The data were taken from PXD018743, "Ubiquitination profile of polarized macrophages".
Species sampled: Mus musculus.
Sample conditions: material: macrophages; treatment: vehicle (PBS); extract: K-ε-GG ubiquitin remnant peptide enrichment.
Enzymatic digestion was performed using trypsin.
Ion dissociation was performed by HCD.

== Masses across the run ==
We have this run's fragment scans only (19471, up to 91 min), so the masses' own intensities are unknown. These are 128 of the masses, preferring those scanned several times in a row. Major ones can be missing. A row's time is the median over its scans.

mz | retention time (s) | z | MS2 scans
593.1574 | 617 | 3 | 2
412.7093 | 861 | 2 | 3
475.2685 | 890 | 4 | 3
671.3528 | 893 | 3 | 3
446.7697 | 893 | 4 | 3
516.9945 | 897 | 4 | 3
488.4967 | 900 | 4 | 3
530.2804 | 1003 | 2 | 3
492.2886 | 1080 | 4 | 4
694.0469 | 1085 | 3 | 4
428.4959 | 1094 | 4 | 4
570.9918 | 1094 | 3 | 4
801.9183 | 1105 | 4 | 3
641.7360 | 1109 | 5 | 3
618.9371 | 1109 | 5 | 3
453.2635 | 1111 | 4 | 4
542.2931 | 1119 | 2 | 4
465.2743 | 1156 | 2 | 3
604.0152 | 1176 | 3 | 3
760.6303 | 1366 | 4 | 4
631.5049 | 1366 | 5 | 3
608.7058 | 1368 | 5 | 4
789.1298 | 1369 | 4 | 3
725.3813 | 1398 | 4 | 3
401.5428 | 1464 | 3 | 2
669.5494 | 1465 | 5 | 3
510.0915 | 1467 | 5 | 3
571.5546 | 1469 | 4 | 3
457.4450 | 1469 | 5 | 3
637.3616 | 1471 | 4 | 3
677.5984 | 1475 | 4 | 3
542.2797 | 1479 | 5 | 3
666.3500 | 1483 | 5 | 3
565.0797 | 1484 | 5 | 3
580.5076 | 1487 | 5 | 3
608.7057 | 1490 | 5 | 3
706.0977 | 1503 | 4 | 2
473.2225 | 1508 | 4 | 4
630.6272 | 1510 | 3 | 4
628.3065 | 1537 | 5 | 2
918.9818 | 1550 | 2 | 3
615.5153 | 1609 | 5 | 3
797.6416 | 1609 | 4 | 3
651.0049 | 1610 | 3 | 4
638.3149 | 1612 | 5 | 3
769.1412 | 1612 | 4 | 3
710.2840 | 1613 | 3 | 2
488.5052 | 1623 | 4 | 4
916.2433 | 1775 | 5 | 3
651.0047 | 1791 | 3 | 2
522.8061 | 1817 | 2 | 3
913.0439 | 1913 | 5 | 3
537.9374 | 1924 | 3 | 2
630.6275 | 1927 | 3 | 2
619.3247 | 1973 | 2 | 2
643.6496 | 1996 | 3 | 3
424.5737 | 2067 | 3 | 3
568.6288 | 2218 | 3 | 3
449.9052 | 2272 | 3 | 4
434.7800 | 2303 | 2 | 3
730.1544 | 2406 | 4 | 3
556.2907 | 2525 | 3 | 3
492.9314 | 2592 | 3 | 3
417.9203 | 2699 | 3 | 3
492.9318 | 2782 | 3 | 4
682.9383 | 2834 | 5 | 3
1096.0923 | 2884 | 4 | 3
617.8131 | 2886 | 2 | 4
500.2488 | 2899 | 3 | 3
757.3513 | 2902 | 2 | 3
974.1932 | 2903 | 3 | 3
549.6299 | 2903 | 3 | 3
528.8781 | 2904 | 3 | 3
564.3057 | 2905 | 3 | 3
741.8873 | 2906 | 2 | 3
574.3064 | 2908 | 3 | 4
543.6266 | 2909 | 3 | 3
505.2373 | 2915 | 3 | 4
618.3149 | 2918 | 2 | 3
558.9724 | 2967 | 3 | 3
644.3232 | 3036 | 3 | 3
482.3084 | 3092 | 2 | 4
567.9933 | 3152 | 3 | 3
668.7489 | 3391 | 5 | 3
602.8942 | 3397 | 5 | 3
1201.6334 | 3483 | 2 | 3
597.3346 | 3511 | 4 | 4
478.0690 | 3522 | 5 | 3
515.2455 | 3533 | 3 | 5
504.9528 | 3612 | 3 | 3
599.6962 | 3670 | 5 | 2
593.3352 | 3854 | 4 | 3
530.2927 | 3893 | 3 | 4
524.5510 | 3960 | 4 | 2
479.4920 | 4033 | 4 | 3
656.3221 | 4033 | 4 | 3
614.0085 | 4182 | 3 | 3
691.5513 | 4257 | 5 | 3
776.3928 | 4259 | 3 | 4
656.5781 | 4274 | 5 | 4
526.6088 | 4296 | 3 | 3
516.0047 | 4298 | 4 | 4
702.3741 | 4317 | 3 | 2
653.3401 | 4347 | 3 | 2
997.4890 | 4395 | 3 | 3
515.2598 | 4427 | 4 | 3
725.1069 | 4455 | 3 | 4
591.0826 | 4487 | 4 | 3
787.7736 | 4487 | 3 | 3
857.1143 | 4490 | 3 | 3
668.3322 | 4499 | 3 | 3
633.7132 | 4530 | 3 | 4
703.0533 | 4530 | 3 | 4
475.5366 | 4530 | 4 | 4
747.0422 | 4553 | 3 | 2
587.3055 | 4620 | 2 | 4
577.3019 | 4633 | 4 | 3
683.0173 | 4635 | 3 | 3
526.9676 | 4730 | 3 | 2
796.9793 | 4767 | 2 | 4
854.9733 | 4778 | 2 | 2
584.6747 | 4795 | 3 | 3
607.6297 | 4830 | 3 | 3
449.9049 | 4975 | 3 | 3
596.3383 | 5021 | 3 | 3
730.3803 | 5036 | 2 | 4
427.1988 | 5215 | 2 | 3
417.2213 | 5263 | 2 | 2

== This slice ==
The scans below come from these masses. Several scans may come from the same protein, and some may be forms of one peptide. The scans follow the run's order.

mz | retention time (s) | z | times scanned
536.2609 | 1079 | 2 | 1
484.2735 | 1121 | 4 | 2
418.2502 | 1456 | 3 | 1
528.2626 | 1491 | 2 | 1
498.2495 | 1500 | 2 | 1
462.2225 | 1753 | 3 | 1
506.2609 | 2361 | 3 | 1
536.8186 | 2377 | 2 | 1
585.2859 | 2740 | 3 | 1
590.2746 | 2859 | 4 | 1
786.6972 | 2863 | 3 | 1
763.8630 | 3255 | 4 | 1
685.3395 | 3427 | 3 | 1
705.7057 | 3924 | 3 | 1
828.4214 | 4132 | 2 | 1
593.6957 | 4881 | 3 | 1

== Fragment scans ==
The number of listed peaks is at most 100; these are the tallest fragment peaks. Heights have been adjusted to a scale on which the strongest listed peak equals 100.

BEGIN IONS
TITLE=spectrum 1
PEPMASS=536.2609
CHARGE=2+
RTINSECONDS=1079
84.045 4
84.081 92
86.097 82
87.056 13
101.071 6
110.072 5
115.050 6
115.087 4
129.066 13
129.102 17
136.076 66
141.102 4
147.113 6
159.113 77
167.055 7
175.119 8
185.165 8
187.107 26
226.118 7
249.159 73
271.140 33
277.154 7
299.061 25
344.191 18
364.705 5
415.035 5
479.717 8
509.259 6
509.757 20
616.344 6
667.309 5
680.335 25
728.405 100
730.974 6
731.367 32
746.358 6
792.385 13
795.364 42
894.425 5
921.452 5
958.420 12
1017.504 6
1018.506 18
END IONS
Peptide call: LYDSM[Oxidation]K[GG]GK (very high, 99%)
From: Annexin A2 (Anxa2, P07356)
Explained peaks: 84.081 Imm-K-NH3; 86.097 Imm-L/I; 129.102 y1-H2O; 136.076 Imm-Y; 147.113 y1; 187.107 y2-NH3; 249.159 a2; 277.154 b2; 479.717 y7++; 680.335 y5; 731.367 y6-CH4SO; 795.364 y6; 894.425 y7-CH4SO; 958.420 y7

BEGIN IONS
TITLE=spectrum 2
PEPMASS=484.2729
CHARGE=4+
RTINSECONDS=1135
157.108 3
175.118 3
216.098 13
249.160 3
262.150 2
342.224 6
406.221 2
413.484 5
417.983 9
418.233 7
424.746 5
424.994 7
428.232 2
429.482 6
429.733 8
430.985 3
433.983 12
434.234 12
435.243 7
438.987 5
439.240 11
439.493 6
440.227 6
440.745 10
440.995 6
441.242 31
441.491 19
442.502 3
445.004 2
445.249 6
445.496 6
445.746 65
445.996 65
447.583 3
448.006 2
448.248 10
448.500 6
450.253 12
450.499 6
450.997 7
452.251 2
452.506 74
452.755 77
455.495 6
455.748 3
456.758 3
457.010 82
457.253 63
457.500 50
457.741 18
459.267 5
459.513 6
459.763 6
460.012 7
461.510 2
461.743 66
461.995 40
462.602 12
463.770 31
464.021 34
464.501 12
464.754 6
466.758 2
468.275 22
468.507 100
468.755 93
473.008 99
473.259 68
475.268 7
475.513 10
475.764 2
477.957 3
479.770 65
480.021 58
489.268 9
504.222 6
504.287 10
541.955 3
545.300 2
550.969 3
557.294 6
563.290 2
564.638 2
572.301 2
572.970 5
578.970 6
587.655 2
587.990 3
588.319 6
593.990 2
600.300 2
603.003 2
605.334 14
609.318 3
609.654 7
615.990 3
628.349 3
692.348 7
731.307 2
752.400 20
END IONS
Peptide call: no confident match

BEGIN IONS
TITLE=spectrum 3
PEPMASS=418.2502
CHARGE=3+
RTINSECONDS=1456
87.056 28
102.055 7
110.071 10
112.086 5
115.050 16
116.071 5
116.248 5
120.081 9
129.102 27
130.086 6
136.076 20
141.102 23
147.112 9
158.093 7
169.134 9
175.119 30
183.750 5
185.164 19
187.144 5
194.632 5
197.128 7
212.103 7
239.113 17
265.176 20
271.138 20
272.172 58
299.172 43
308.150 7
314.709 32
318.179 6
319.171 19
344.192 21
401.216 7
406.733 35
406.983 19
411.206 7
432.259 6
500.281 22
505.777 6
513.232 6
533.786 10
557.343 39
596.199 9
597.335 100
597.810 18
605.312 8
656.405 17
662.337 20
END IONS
Peptide call: KK[GG]SVVPVEPR (high, 90%) or K[GG]KSVVPVEPR (very low, 10%)
The doubt is over which residue is modified.
From: Zinc finger MYM-type protein 4 (Zmym4, A2A791)
Explained peaks (best match): 102.055 Imm-E; 112.086 Imm-R-NH3; 158.093 y1-NH3; 175.119 y1; 272.172 y2; 299.172 y5++; 401.216 y3; 500.281 y4; 557.343 b4; 597.335 y5; 656.405 b5

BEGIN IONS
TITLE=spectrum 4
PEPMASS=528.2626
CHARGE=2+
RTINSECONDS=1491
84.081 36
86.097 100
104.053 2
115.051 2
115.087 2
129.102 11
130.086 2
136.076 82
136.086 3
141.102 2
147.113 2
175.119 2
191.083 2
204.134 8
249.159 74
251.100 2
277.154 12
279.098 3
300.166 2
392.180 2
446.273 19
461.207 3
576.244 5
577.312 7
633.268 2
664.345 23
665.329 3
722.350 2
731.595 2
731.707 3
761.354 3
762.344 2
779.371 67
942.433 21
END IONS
Relative to scan 1, this peptide measures about 16.00 Da lighter. The peaks in common include scan 1's b2 and y1. Shifted by that mass: that scan's y5 to 664.345, y6 to 779.371, y7 to 942.433.
Peptide call: LYDSMK[GG]GK (very high, 99%)
From: Annexin A2 (Anxa2, P07356)
Explained peaks: 84.081 Imm-K-NH3; 86.097 Imm-L/I; 104.053 Imm-M; 129.102 y1-H2O; 130.086 y1-NH3; 136.076 Imm-Y; 147.113 y1; 204.134 y2; 249.159 a2; 251.100 int(YD-CO); 277.154 b2; 279.098 int(YD); 300.166 int(K[GG]G); 392.180 b3; 446.273 y3; 461.207 b4-H2O; 576.244 int(DSMK[GG]); 577.312 y4; 664.345 y5; 761.354 y6-H2O; 762.344 y6-NH3; 779.371 y6; 942.433 y7

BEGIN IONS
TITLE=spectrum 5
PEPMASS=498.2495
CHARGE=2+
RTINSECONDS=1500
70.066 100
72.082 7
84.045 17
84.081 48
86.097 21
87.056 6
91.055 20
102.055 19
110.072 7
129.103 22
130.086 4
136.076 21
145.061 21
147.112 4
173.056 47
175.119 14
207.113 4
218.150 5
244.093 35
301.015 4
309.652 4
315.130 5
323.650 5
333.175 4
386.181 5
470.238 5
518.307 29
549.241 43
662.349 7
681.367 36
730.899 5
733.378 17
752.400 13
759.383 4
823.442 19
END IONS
Peptide call: none found

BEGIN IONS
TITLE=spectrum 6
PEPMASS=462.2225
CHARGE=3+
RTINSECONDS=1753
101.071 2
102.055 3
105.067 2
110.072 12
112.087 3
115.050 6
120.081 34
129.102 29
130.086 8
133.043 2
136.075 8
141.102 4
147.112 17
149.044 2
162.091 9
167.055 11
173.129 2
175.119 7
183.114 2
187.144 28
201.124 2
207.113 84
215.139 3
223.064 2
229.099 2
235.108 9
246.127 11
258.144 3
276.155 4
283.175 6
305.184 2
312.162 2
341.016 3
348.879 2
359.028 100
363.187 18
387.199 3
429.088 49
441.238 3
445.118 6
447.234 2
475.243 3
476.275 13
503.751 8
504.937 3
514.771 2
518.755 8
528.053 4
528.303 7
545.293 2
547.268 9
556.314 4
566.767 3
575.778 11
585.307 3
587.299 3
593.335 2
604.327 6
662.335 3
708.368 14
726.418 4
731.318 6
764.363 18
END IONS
Peptide call: SFGSK[GG]C[Carbamidomethyl]QLSEK (very high, 99%)
From: DNA topoisomerase 2-beta (Top2b, Q64511)
Explained peaks: 101.071 Imm-Q; 102.055 Imm-E; 120.081 Imm-F; 129.102 y1-H2O; 130.086 y1-NH3; 133.043 Imm-C(cam); 147.112 y1; 207.113 a2; 235.108 b2; 258.144 y2-H2O; 276.155 y2; 363.187 y3; 387.199 int(GSK[GG]); 476.275 y4; 503.751 y7++; 547.268 y8++; 566.767 y9-H2O++; 575.778 y9++; 587.299 y5-NH3; 604.327 y5; 764.363 y6

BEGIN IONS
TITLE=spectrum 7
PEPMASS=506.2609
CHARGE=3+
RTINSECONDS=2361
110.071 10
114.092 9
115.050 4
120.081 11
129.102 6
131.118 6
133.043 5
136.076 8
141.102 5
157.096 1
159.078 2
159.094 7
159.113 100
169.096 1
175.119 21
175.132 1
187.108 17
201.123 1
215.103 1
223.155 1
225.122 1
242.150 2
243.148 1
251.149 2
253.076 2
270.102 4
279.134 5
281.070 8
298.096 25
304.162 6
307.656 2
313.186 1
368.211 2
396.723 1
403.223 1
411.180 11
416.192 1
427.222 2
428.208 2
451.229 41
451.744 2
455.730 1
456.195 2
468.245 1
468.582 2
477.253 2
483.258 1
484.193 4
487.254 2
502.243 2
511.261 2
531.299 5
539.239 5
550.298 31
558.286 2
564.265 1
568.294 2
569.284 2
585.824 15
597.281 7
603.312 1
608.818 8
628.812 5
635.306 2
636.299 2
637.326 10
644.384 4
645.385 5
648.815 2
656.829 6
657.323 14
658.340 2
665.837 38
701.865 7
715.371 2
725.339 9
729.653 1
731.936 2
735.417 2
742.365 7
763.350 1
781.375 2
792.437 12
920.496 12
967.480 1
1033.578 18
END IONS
Peptide call: SVC[Carbamidomethyl]HLQK[GG]VFER (very high, 99%)
From: Annexin A2 (Anxa2, P07356)
Explained peaks: 110.071 Imm-H; 120.081 Imm-F; 133.043 Imm-C(cam); 159.113 a2; 169.096 b2-H2O; 175.119 y1; 187.108 b2; 223.155 int(HL-CO); 242.150 int(LQ); 251.149 int(HL); 270.102 int(C[Carbamidomethyl]H-CO); 298.096 int(C[Carbamidomethyl]H); 304.162 y2; 396.723 y5++; 411.180 int(C[Carbamidomethyl]HL); 451.229 y3; 451.744 y6-H2O++; 477.253 y10+++; 484.193 b4; 539.239 int(C[Carbamidomethyl]HLQ); 550.298 y4; 569.284 a5; 585.824 y8++; 597.281 b5; 656.829 y9-H2O++; 657.323 y9-NH3++; 665.837 y9++; 715.371 y10++; 725.339 b6; 792.437 y5; 920.496 y6; 967.480 b7; 1033.578 y7

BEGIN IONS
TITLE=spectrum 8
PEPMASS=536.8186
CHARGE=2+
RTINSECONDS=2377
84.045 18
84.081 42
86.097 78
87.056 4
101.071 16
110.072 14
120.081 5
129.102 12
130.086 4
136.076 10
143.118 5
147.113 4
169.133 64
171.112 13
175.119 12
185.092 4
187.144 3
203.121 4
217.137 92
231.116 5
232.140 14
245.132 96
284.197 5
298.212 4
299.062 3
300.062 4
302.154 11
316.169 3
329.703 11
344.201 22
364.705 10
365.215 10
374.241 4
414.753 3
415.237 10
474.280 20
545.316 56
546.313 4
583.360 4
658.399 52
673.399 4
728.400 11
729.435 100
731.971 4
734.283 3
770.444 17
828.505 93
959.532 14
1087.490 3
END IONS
Peptide call: LMVALAK[GG]GR (very high, 99%)
From: Annexin A2 (Anxa2, P07356)
Explained peaks: 86.097 Imm-L/I; 143.118 int(VA-CO); 171.112 int(VA); 175.119 y1; 203.121 int(MV-CO); 217.137 a2; 231.116 int(MV); 232.140 y2; 245.132 b2; 284.197 int(VAL); 302.154 int(MVA); 329.703 y5++; 344.201 b3; 414.753 y7++; 415.237 b4; 474.280 y3; 545.316 y4; 658.399 y5; 729.435 y6; 828.505 y7

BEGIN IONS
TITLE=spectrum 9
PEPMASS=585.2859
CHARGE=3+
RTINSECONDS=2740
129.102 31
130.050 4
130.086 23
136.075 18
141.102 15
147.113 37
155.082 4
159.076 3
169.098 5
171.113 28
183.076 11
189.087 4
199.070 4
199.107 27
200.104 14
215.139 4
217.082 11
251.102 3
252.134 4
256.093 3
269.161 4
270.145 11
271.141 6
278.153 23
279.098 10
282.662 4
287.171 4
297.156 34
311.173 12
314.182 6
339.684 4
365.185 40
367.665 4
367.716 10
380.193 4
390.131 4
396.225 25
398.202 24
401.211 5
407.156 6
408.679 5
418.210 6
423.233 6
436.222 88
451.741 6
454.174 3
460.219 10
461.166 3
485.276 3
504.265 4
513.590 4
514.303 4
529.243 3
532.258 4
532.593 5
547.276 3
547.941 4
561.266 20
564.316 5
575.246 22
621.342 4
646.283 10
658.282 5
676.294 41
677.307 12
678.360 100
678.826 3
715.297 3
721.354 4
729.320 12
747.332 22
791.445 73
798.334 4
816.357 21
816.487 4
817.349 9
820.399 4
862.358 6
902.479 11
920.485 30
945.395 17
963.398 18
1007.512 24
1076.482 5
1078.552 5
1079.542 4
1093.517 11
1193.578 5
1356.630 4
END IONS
Peptide call: TPAQYDASELK[GG]ASMK (very high, 98%)
From: Annexin A2 (Anxa2, P07356)
Explained peaks: 129.102 y1-H2O; 130.086 y1-NH3; 136.075 Imm-Y; 141.102 int(PA-CO); 147.113 y1; 159.076 int(AS); 169.098 int(PA); 171.113 a2; 189.087 int(SE-CO); 199.070 int(SE-H2O); 199.107 b2; 200.104 int(AQ); 217.082 int(SE); 251.102 int(YD-CO); 252.134 b3-H2O; 270.145 b3; 278.153 y2; 279.098 int(YD); 297.156 int(PAQ); 314.182 int(K[GG]A); 339.684 y5++; 365.185 y3; 380.193 b4-H2O; 396.225 y6++; 398.202 b4; 401.211 int(K[GG]AS); 407.156 int(QYD); 418.210 y4-H2O; 436.222 y4; 451.741 y7-H2O++; 460.219 int(PAQY); 504.265 y8++; 532.258 int(K[GG]ASM); 561.266 b5; 575.246 int(PAQYD); 646.283 int(PAQYDA); 658.282 b6-H2O; 676.294 b6; 678.360 y5; 678.826 y11++; 729.320 b7-H2O; 747.332 b7; 791.445 y6; 816.357 b8-H2O; 902.479 y7-H2O; 920.485 y7; 945.395 b9-H2O; 963.398 b9; 1007.512 y8; 1076.482 b10; 1078.552 y9; 1193.578 y10; 1356.630 y11

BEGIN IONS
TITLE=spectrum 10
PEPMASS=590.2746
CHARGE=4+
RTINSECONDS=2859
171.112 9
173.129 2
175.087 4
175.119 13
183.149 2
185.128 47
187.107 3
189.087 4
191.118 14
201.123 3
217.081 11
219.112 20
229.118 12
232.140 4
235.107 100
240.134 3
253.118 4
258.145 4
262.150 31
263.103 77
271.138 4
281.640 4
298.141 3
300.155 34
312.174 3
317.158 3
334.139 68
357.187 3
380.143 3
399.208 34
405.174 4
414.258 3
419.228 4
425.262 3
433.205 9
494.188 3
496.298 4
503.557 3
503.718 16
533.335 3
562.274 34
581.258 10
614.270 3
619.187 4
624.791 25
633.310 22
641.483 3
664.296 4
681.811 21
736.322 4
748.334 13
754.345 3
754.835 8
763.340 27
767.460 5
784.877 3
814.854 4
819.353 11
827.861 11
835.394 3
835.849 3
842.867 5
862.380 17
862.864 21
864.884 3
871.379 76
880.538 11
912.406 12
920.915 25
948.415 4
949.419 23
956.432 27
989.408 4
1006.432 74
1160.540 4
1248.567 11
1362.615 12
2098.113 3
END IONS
Peptide call: ALDFAVSEYNK[GG]GSNDAYHSR (very high, 99%)
From: Cystatin-C (Cst3, P21460)
Explained peaks: 171.112 int(AV); 175.119 y1; 185.128 b2; 187.107 int(VS); 189.087 int(SE-CO); 191.118 int(FA-CO); 201.123 int(LD-CO); 217.081 int(SE); 219.112 int(FA); 229.118 int(LD); 235.107 int(AY); 240.134 int(AVS-H2O); 258.145 int(AVS); 262.150 y2; 263.103 int(DF); 281.640 y4++; 300.155 b3; 317.158 y5++; 334.139 int(DFA); 357.187 int(NK[GG]); 380.143 int(SEY); 399.208 y3; 433.205 int(DFAV); 494.188 int(SEYN); 503.718 y9++; 562.274 y4; 581.258 y14+++; 614.270 y15+++; 624.791 y10++; 633.310 y5; 681.811 y11++; 748.334 y6; 754.345 y12-H2O++; 754.835 y12-NH3++; 763.340 y12++; 819.353 y13-NH3++; 827.861 y13++; 862.380 y7; 862.864 y14-NH3++; 871.379 y14++; 912.406 y15-NH3++; 920.915 y15++; 949.419 y8; 956.432 y16++; 989.408 y9-NH3; 1006.432 y9; 1248.567 y10; 1362.615 y11

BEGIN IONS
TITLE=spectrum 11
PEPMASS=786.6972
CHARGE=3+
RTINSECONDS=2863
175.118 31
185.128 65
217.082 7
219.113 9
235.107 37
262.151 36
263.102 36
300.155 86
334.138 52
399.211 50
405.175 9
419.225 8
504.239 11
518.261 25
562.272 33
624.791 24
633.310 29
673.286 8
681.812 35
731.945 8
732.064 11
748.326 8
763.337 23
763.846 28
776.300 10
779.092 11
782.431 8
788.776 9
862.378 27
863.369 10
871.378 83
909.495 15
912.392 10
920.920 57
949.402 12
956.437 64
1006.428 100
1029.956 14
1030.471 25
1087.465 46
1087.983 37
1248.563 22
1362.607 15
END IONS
Same neutral mass as scan 10, in a different charge state and at about the same time. Shared peaks include that scan's y10, y10++, y11, y11++, y12++, y14++, y15++ and y16++.
Peptide call: ALDFAVSEYNK[GG]GSNDAYHSR (very high, 99%)
From: Cystatin-C (Cst3, P21460)
Explained peaks: 175.118 y1; 185.128 b2; 217.082 int(SE); 219.113 int(FA); 235.107 int(AY); 262.151 y2; 263.102 int(DF); 300.155 b3; 334.138 int(DFA); 399.211 y3; 518.261 b5; 562.272 y4; 624.791 y10++; 633.310 y5; 673.286 y11-NH3++; 681.812 y11++; 748.326 y6; 763.337 y12++; 862.378 y7; 871.378 y14++; 912.392 y15-NH3++; 920.920 y15++; 949.402 y8; 956.437 y16++; 1006.428 y9; 1029.956 y17++; 1087.465 y18++; 1248.563 y10; 1362.607 y11

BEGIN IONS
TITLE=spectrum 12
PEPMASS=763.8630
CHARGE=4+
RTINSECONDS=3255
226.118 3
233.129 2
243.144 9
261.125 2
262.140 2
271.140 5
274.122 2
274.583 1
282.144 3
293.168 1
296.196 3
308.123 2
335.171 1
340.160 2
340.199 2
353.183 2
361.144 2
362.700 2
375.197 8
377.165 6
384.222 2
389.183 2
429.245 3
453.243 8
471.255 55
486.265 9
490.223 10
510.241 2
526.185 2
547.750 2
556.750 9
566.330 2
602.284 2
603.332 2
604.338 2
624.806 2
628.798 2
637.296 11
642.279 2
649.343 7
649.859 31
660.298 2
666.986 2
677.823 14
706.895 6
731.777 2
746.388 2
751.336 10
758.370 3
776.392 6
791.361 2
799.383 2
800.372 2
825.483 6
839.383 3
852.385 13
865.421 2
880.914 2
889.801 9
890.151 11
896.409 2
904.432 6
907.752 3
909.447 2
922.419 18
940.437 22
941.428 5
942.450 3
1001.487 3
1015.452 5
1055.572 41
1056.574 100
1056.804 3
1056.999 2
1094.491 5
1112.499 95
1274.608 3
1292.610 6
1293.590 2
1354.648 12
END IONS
Peptide call: LSLEGDHSTPPSAYGSVK[GG]PYTNFDAER (very high, 99%)
From: Annexin A2 (Anxa2, P07356)
Explained peaks: 282.144 int(PPS); 296.196 b3-H2O; 308.123 int(YGS); 353.183 int(PPSA); 375.197 y3; 429.245 int(SVK[GG]); 486.265 int(GSVK[GG]); 490.223 y4; 510.241 b10-H2O++; 547.750 y9-H2O++; 556.750 y9++; 602.284 b12-H2O++; 637.296 y5; 677.823 y10++; 751.336 y6; 791.361 b16-H2O++; 799.383 y13++; 800.372 b16++; 839.383 b8; 852.385 y7; 880.914 y14++; 922.419 b9-H2O; 940.437 b9; 1015.452 y8; 1056.999 y18++; 1094.491 y9-H2O; 1112.499 y9; 1274.608 b13-H2O; 1292.610 b13; 1354.648 y10

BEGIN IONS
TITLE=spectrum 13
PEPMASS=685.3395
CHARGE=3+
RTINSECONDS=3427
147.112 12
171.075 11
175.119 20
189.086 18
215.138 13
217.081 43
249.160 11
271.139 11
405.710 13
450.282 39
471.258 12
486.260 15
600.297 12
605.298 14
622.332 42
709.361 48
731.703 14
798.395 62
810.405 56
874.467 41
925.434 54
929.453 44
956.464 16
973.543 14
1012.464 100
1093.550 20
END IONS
Peptide call: TDLEK[GG]DIISDTSGDFRK (very high, 99%)
From: Annexin A2 (Anxa2, P07356)
Explained peaks: 147.112 y1; 189.086 a2; 217.081 b2; 405.710 y7++; 450.282 y3; 471.258 int(K[GG]DI); 600.297 int(DLEK[GG]); 605.298 y5-NH3; 622.332 y5; 709.361 y6; 798.395 y13++; 810.405 y7; 925.434 y8; 929.453 b7; 1012.464 y9

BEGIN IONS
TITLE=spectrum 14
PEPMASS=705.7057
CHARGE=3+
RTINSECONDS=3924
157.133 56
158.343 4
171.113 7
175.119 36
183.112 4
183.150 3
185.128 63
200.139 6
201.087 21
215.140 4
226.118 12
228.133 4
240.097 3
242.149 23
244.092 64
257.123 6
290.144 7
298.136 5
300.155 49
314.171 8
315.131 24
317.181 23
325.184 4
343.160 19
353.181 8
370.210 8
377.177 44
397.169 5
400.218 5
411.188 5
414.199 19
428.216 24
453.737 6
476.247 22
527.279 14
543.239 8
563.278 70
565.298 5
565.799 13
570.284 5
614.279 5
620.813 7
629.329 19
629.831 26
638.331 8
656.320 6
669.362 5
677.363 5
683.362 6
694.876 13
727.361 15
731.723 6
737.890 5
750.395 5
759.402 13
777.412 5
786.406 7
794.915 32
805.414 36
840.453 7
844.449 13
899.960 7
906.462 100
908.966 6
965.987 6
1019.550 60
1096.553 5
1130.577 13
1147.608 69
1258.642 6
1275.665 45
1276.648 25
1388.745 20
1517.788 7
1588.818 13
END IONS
Peptide call: LADQVAEIQQLTK[GG]SVSDR (very high, 99%)
From: Rho guanine nucleotide exchange factor 10-like protein (Arhgef10l, A2AWP8)
Explained peaks: 157.133 a2; 171.113 int(VA); 175.119 y1; 185.128 b2; 200.139 int(QV-CO); 201.087 int(AE); 215.140 int(LT); 228.133 int(QV); 242.149 int(IQ); 244.092 int(DQ); 257.123 int(QQ); 290.144 y2; 300.155 b3; 314.171 int(AEI); 315.131 int(ADQ); 343.160 int(DQV); 370.210 int(IQQ); 377.177 y3; 400.218 a4; 411.188 b4-NH3; 414.199 int(ADQV); 428.216 b4; 453.737 y7++; 476.247 y4; 527.279 b5; 563.278 y5; 565.298 y9-H2O++; 565.799 y9-NH3++; 629.329 y10-H2O++; 629.831 y10-NH3++; 638.331 y10++; 694.876 y11++; 727.361 b7; 750.395 y12-H2O++; 759.402 y12++; 786.406 y13-NH3++; 794.915 y13++; 805.414 y6; 840.453 b8; 844.449 y14++; 899.960 y15-NH3++; 906.462 y7; 965.987 y16++; 1019.550 y8; 1096.553 b10; 1130.577 y9-NH3; 1147.608 y9; 1258.642 y10-NH3; 1275.665 y10; 1388.745 y11; 1517.788 y12; 1588.818 y13

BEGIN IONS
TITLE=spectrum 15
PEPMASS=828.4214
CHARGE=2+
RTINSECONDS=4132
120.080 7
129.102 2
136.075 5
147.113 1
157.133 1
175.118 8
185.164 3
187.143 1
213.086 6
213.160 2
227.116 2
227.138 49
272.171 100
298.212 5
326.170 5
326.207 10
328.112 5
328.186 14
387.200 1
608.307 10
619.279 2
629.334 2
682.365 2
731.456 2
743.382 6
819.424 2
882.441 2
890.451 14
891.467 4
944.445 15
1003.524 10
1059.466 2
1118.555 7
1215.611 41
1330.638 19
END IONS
Peptide call: [Acetyl]-ALVDPDIFNK[GG]DPR (very high, 99%)
From: Mitogen-activated protein kinase kinase kinase kinase 1 (Map4k1, P70218)
Explained peaks: 120.080 Imm-F; 175.118 y1; 185.164 int(LV-CO); 213.086 int(DP); 213.160 int(LV); 227.138 b2; 272.171 y2; 298.212 a3; 326.170 int(PDI); 326.207 b3; 328.112 int(DPD); 328.186 int(LVD); 387.200 y3; 608.307 y9++; 619.279 int(FNK[GG]D); 629.334 y4; 743.382 y5; 890.451 y6; 1003.524 y7; 1118.555 y8; 1215.611 y9; 1330.638 y10

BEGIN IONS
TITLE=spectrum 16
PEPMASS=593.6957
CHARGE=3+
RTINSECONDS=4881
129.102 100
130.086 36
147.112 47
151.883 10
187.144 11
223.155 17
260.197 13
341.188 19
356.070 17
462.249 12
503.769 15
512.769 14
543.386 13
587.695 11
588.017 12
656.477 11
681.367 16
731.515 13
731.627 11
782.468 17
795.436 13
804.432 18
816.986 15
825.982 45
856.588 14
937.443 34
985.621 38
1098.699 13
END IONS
Peptide call: KSALSGHLETVILGLLK (very high, 99%)
From: Annexin A2 (Anxa2, P07356)
Explained peaks: 129.102 y1-H2O; 130.086 y1-NH3; 147.112 y1; 187.144 y3++; 260.197 y2; 341.188 b7++; 462.249 b9++; 503.769 b10-H2O++; 512.769 b10++; 543.386 y5; 587.695 precursor-H2O+++; 588.017 precursor-NH3+++; 656.477 y6; 681.367 b7; 782.468 y15++; 816.986 b16++; 825.982 y16++; 856.588 y8; 985.621 y9; 1098.699 y10

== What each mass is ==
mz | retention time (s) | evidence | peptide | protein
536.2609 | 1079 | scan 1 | LYDSM[Oxidation]K[GG]GK | Anxa2
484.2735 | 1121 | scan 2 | not assigned | -
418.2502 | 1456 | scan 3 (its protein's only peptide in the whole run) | KK[GG]SVVPVEPR (site uncertain) | Zmym4 (rests on one peptide)
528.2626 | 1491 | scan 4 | LYDSMK[GG]GK | Anxa2
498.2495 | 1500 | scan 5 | not assigned | -
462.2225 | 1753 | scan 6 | SFGSK[GG]C[Carbamidomethyl]QLSEK | Top2b
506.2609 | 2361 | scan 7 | SVC[Carbamidomethyl]HLQK[GG]VFER | Anxa2
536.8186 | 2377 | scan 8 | LMVALAK[GG]GR | Anxa2
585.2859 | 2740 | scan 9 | TPAQYDASELK[GG]ASMK | Anxa2
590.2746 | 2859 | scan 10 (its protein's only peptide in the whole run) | ALDFAVSEYNK[GG]GSNDAYHSR | Cst3 (rests on one peptide)
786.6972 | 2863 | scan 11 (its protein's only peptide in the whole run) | ALDFAVSEYNK[GG]GSNDAYHSR | Cst3 (rests on one peptide)
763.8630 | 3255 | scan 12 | LSLEGDHSTPPSAYGSVK[GG]PYTNFDAER | Anxa2
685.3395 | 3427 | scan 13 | TDLEK[GG]DIISDTSGDFRK | Anxa2
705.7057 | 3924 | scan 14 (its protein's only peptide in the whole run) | LADQVAEIQQLTK[GG]SVSDR | Arhgef10l (rests on one peptide)
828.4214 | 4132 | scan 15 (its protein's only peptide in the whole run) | [Acetyl]-ALVDPDIFNK[GG]DPR | Map4k1 (rests on one peptide)
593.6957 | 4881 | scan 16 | KSALSGHLETVILGLLK | Anxa2

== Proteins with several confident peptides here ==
- Scans 1, 4, 7, 8, 9, 12, 13 and 16: 7 peptides of Annexin A2 (Anxa2, P07356). These scans cover residues 11-37, 88-119, 153-178, 221-231 and 274-281 of its 339 residues.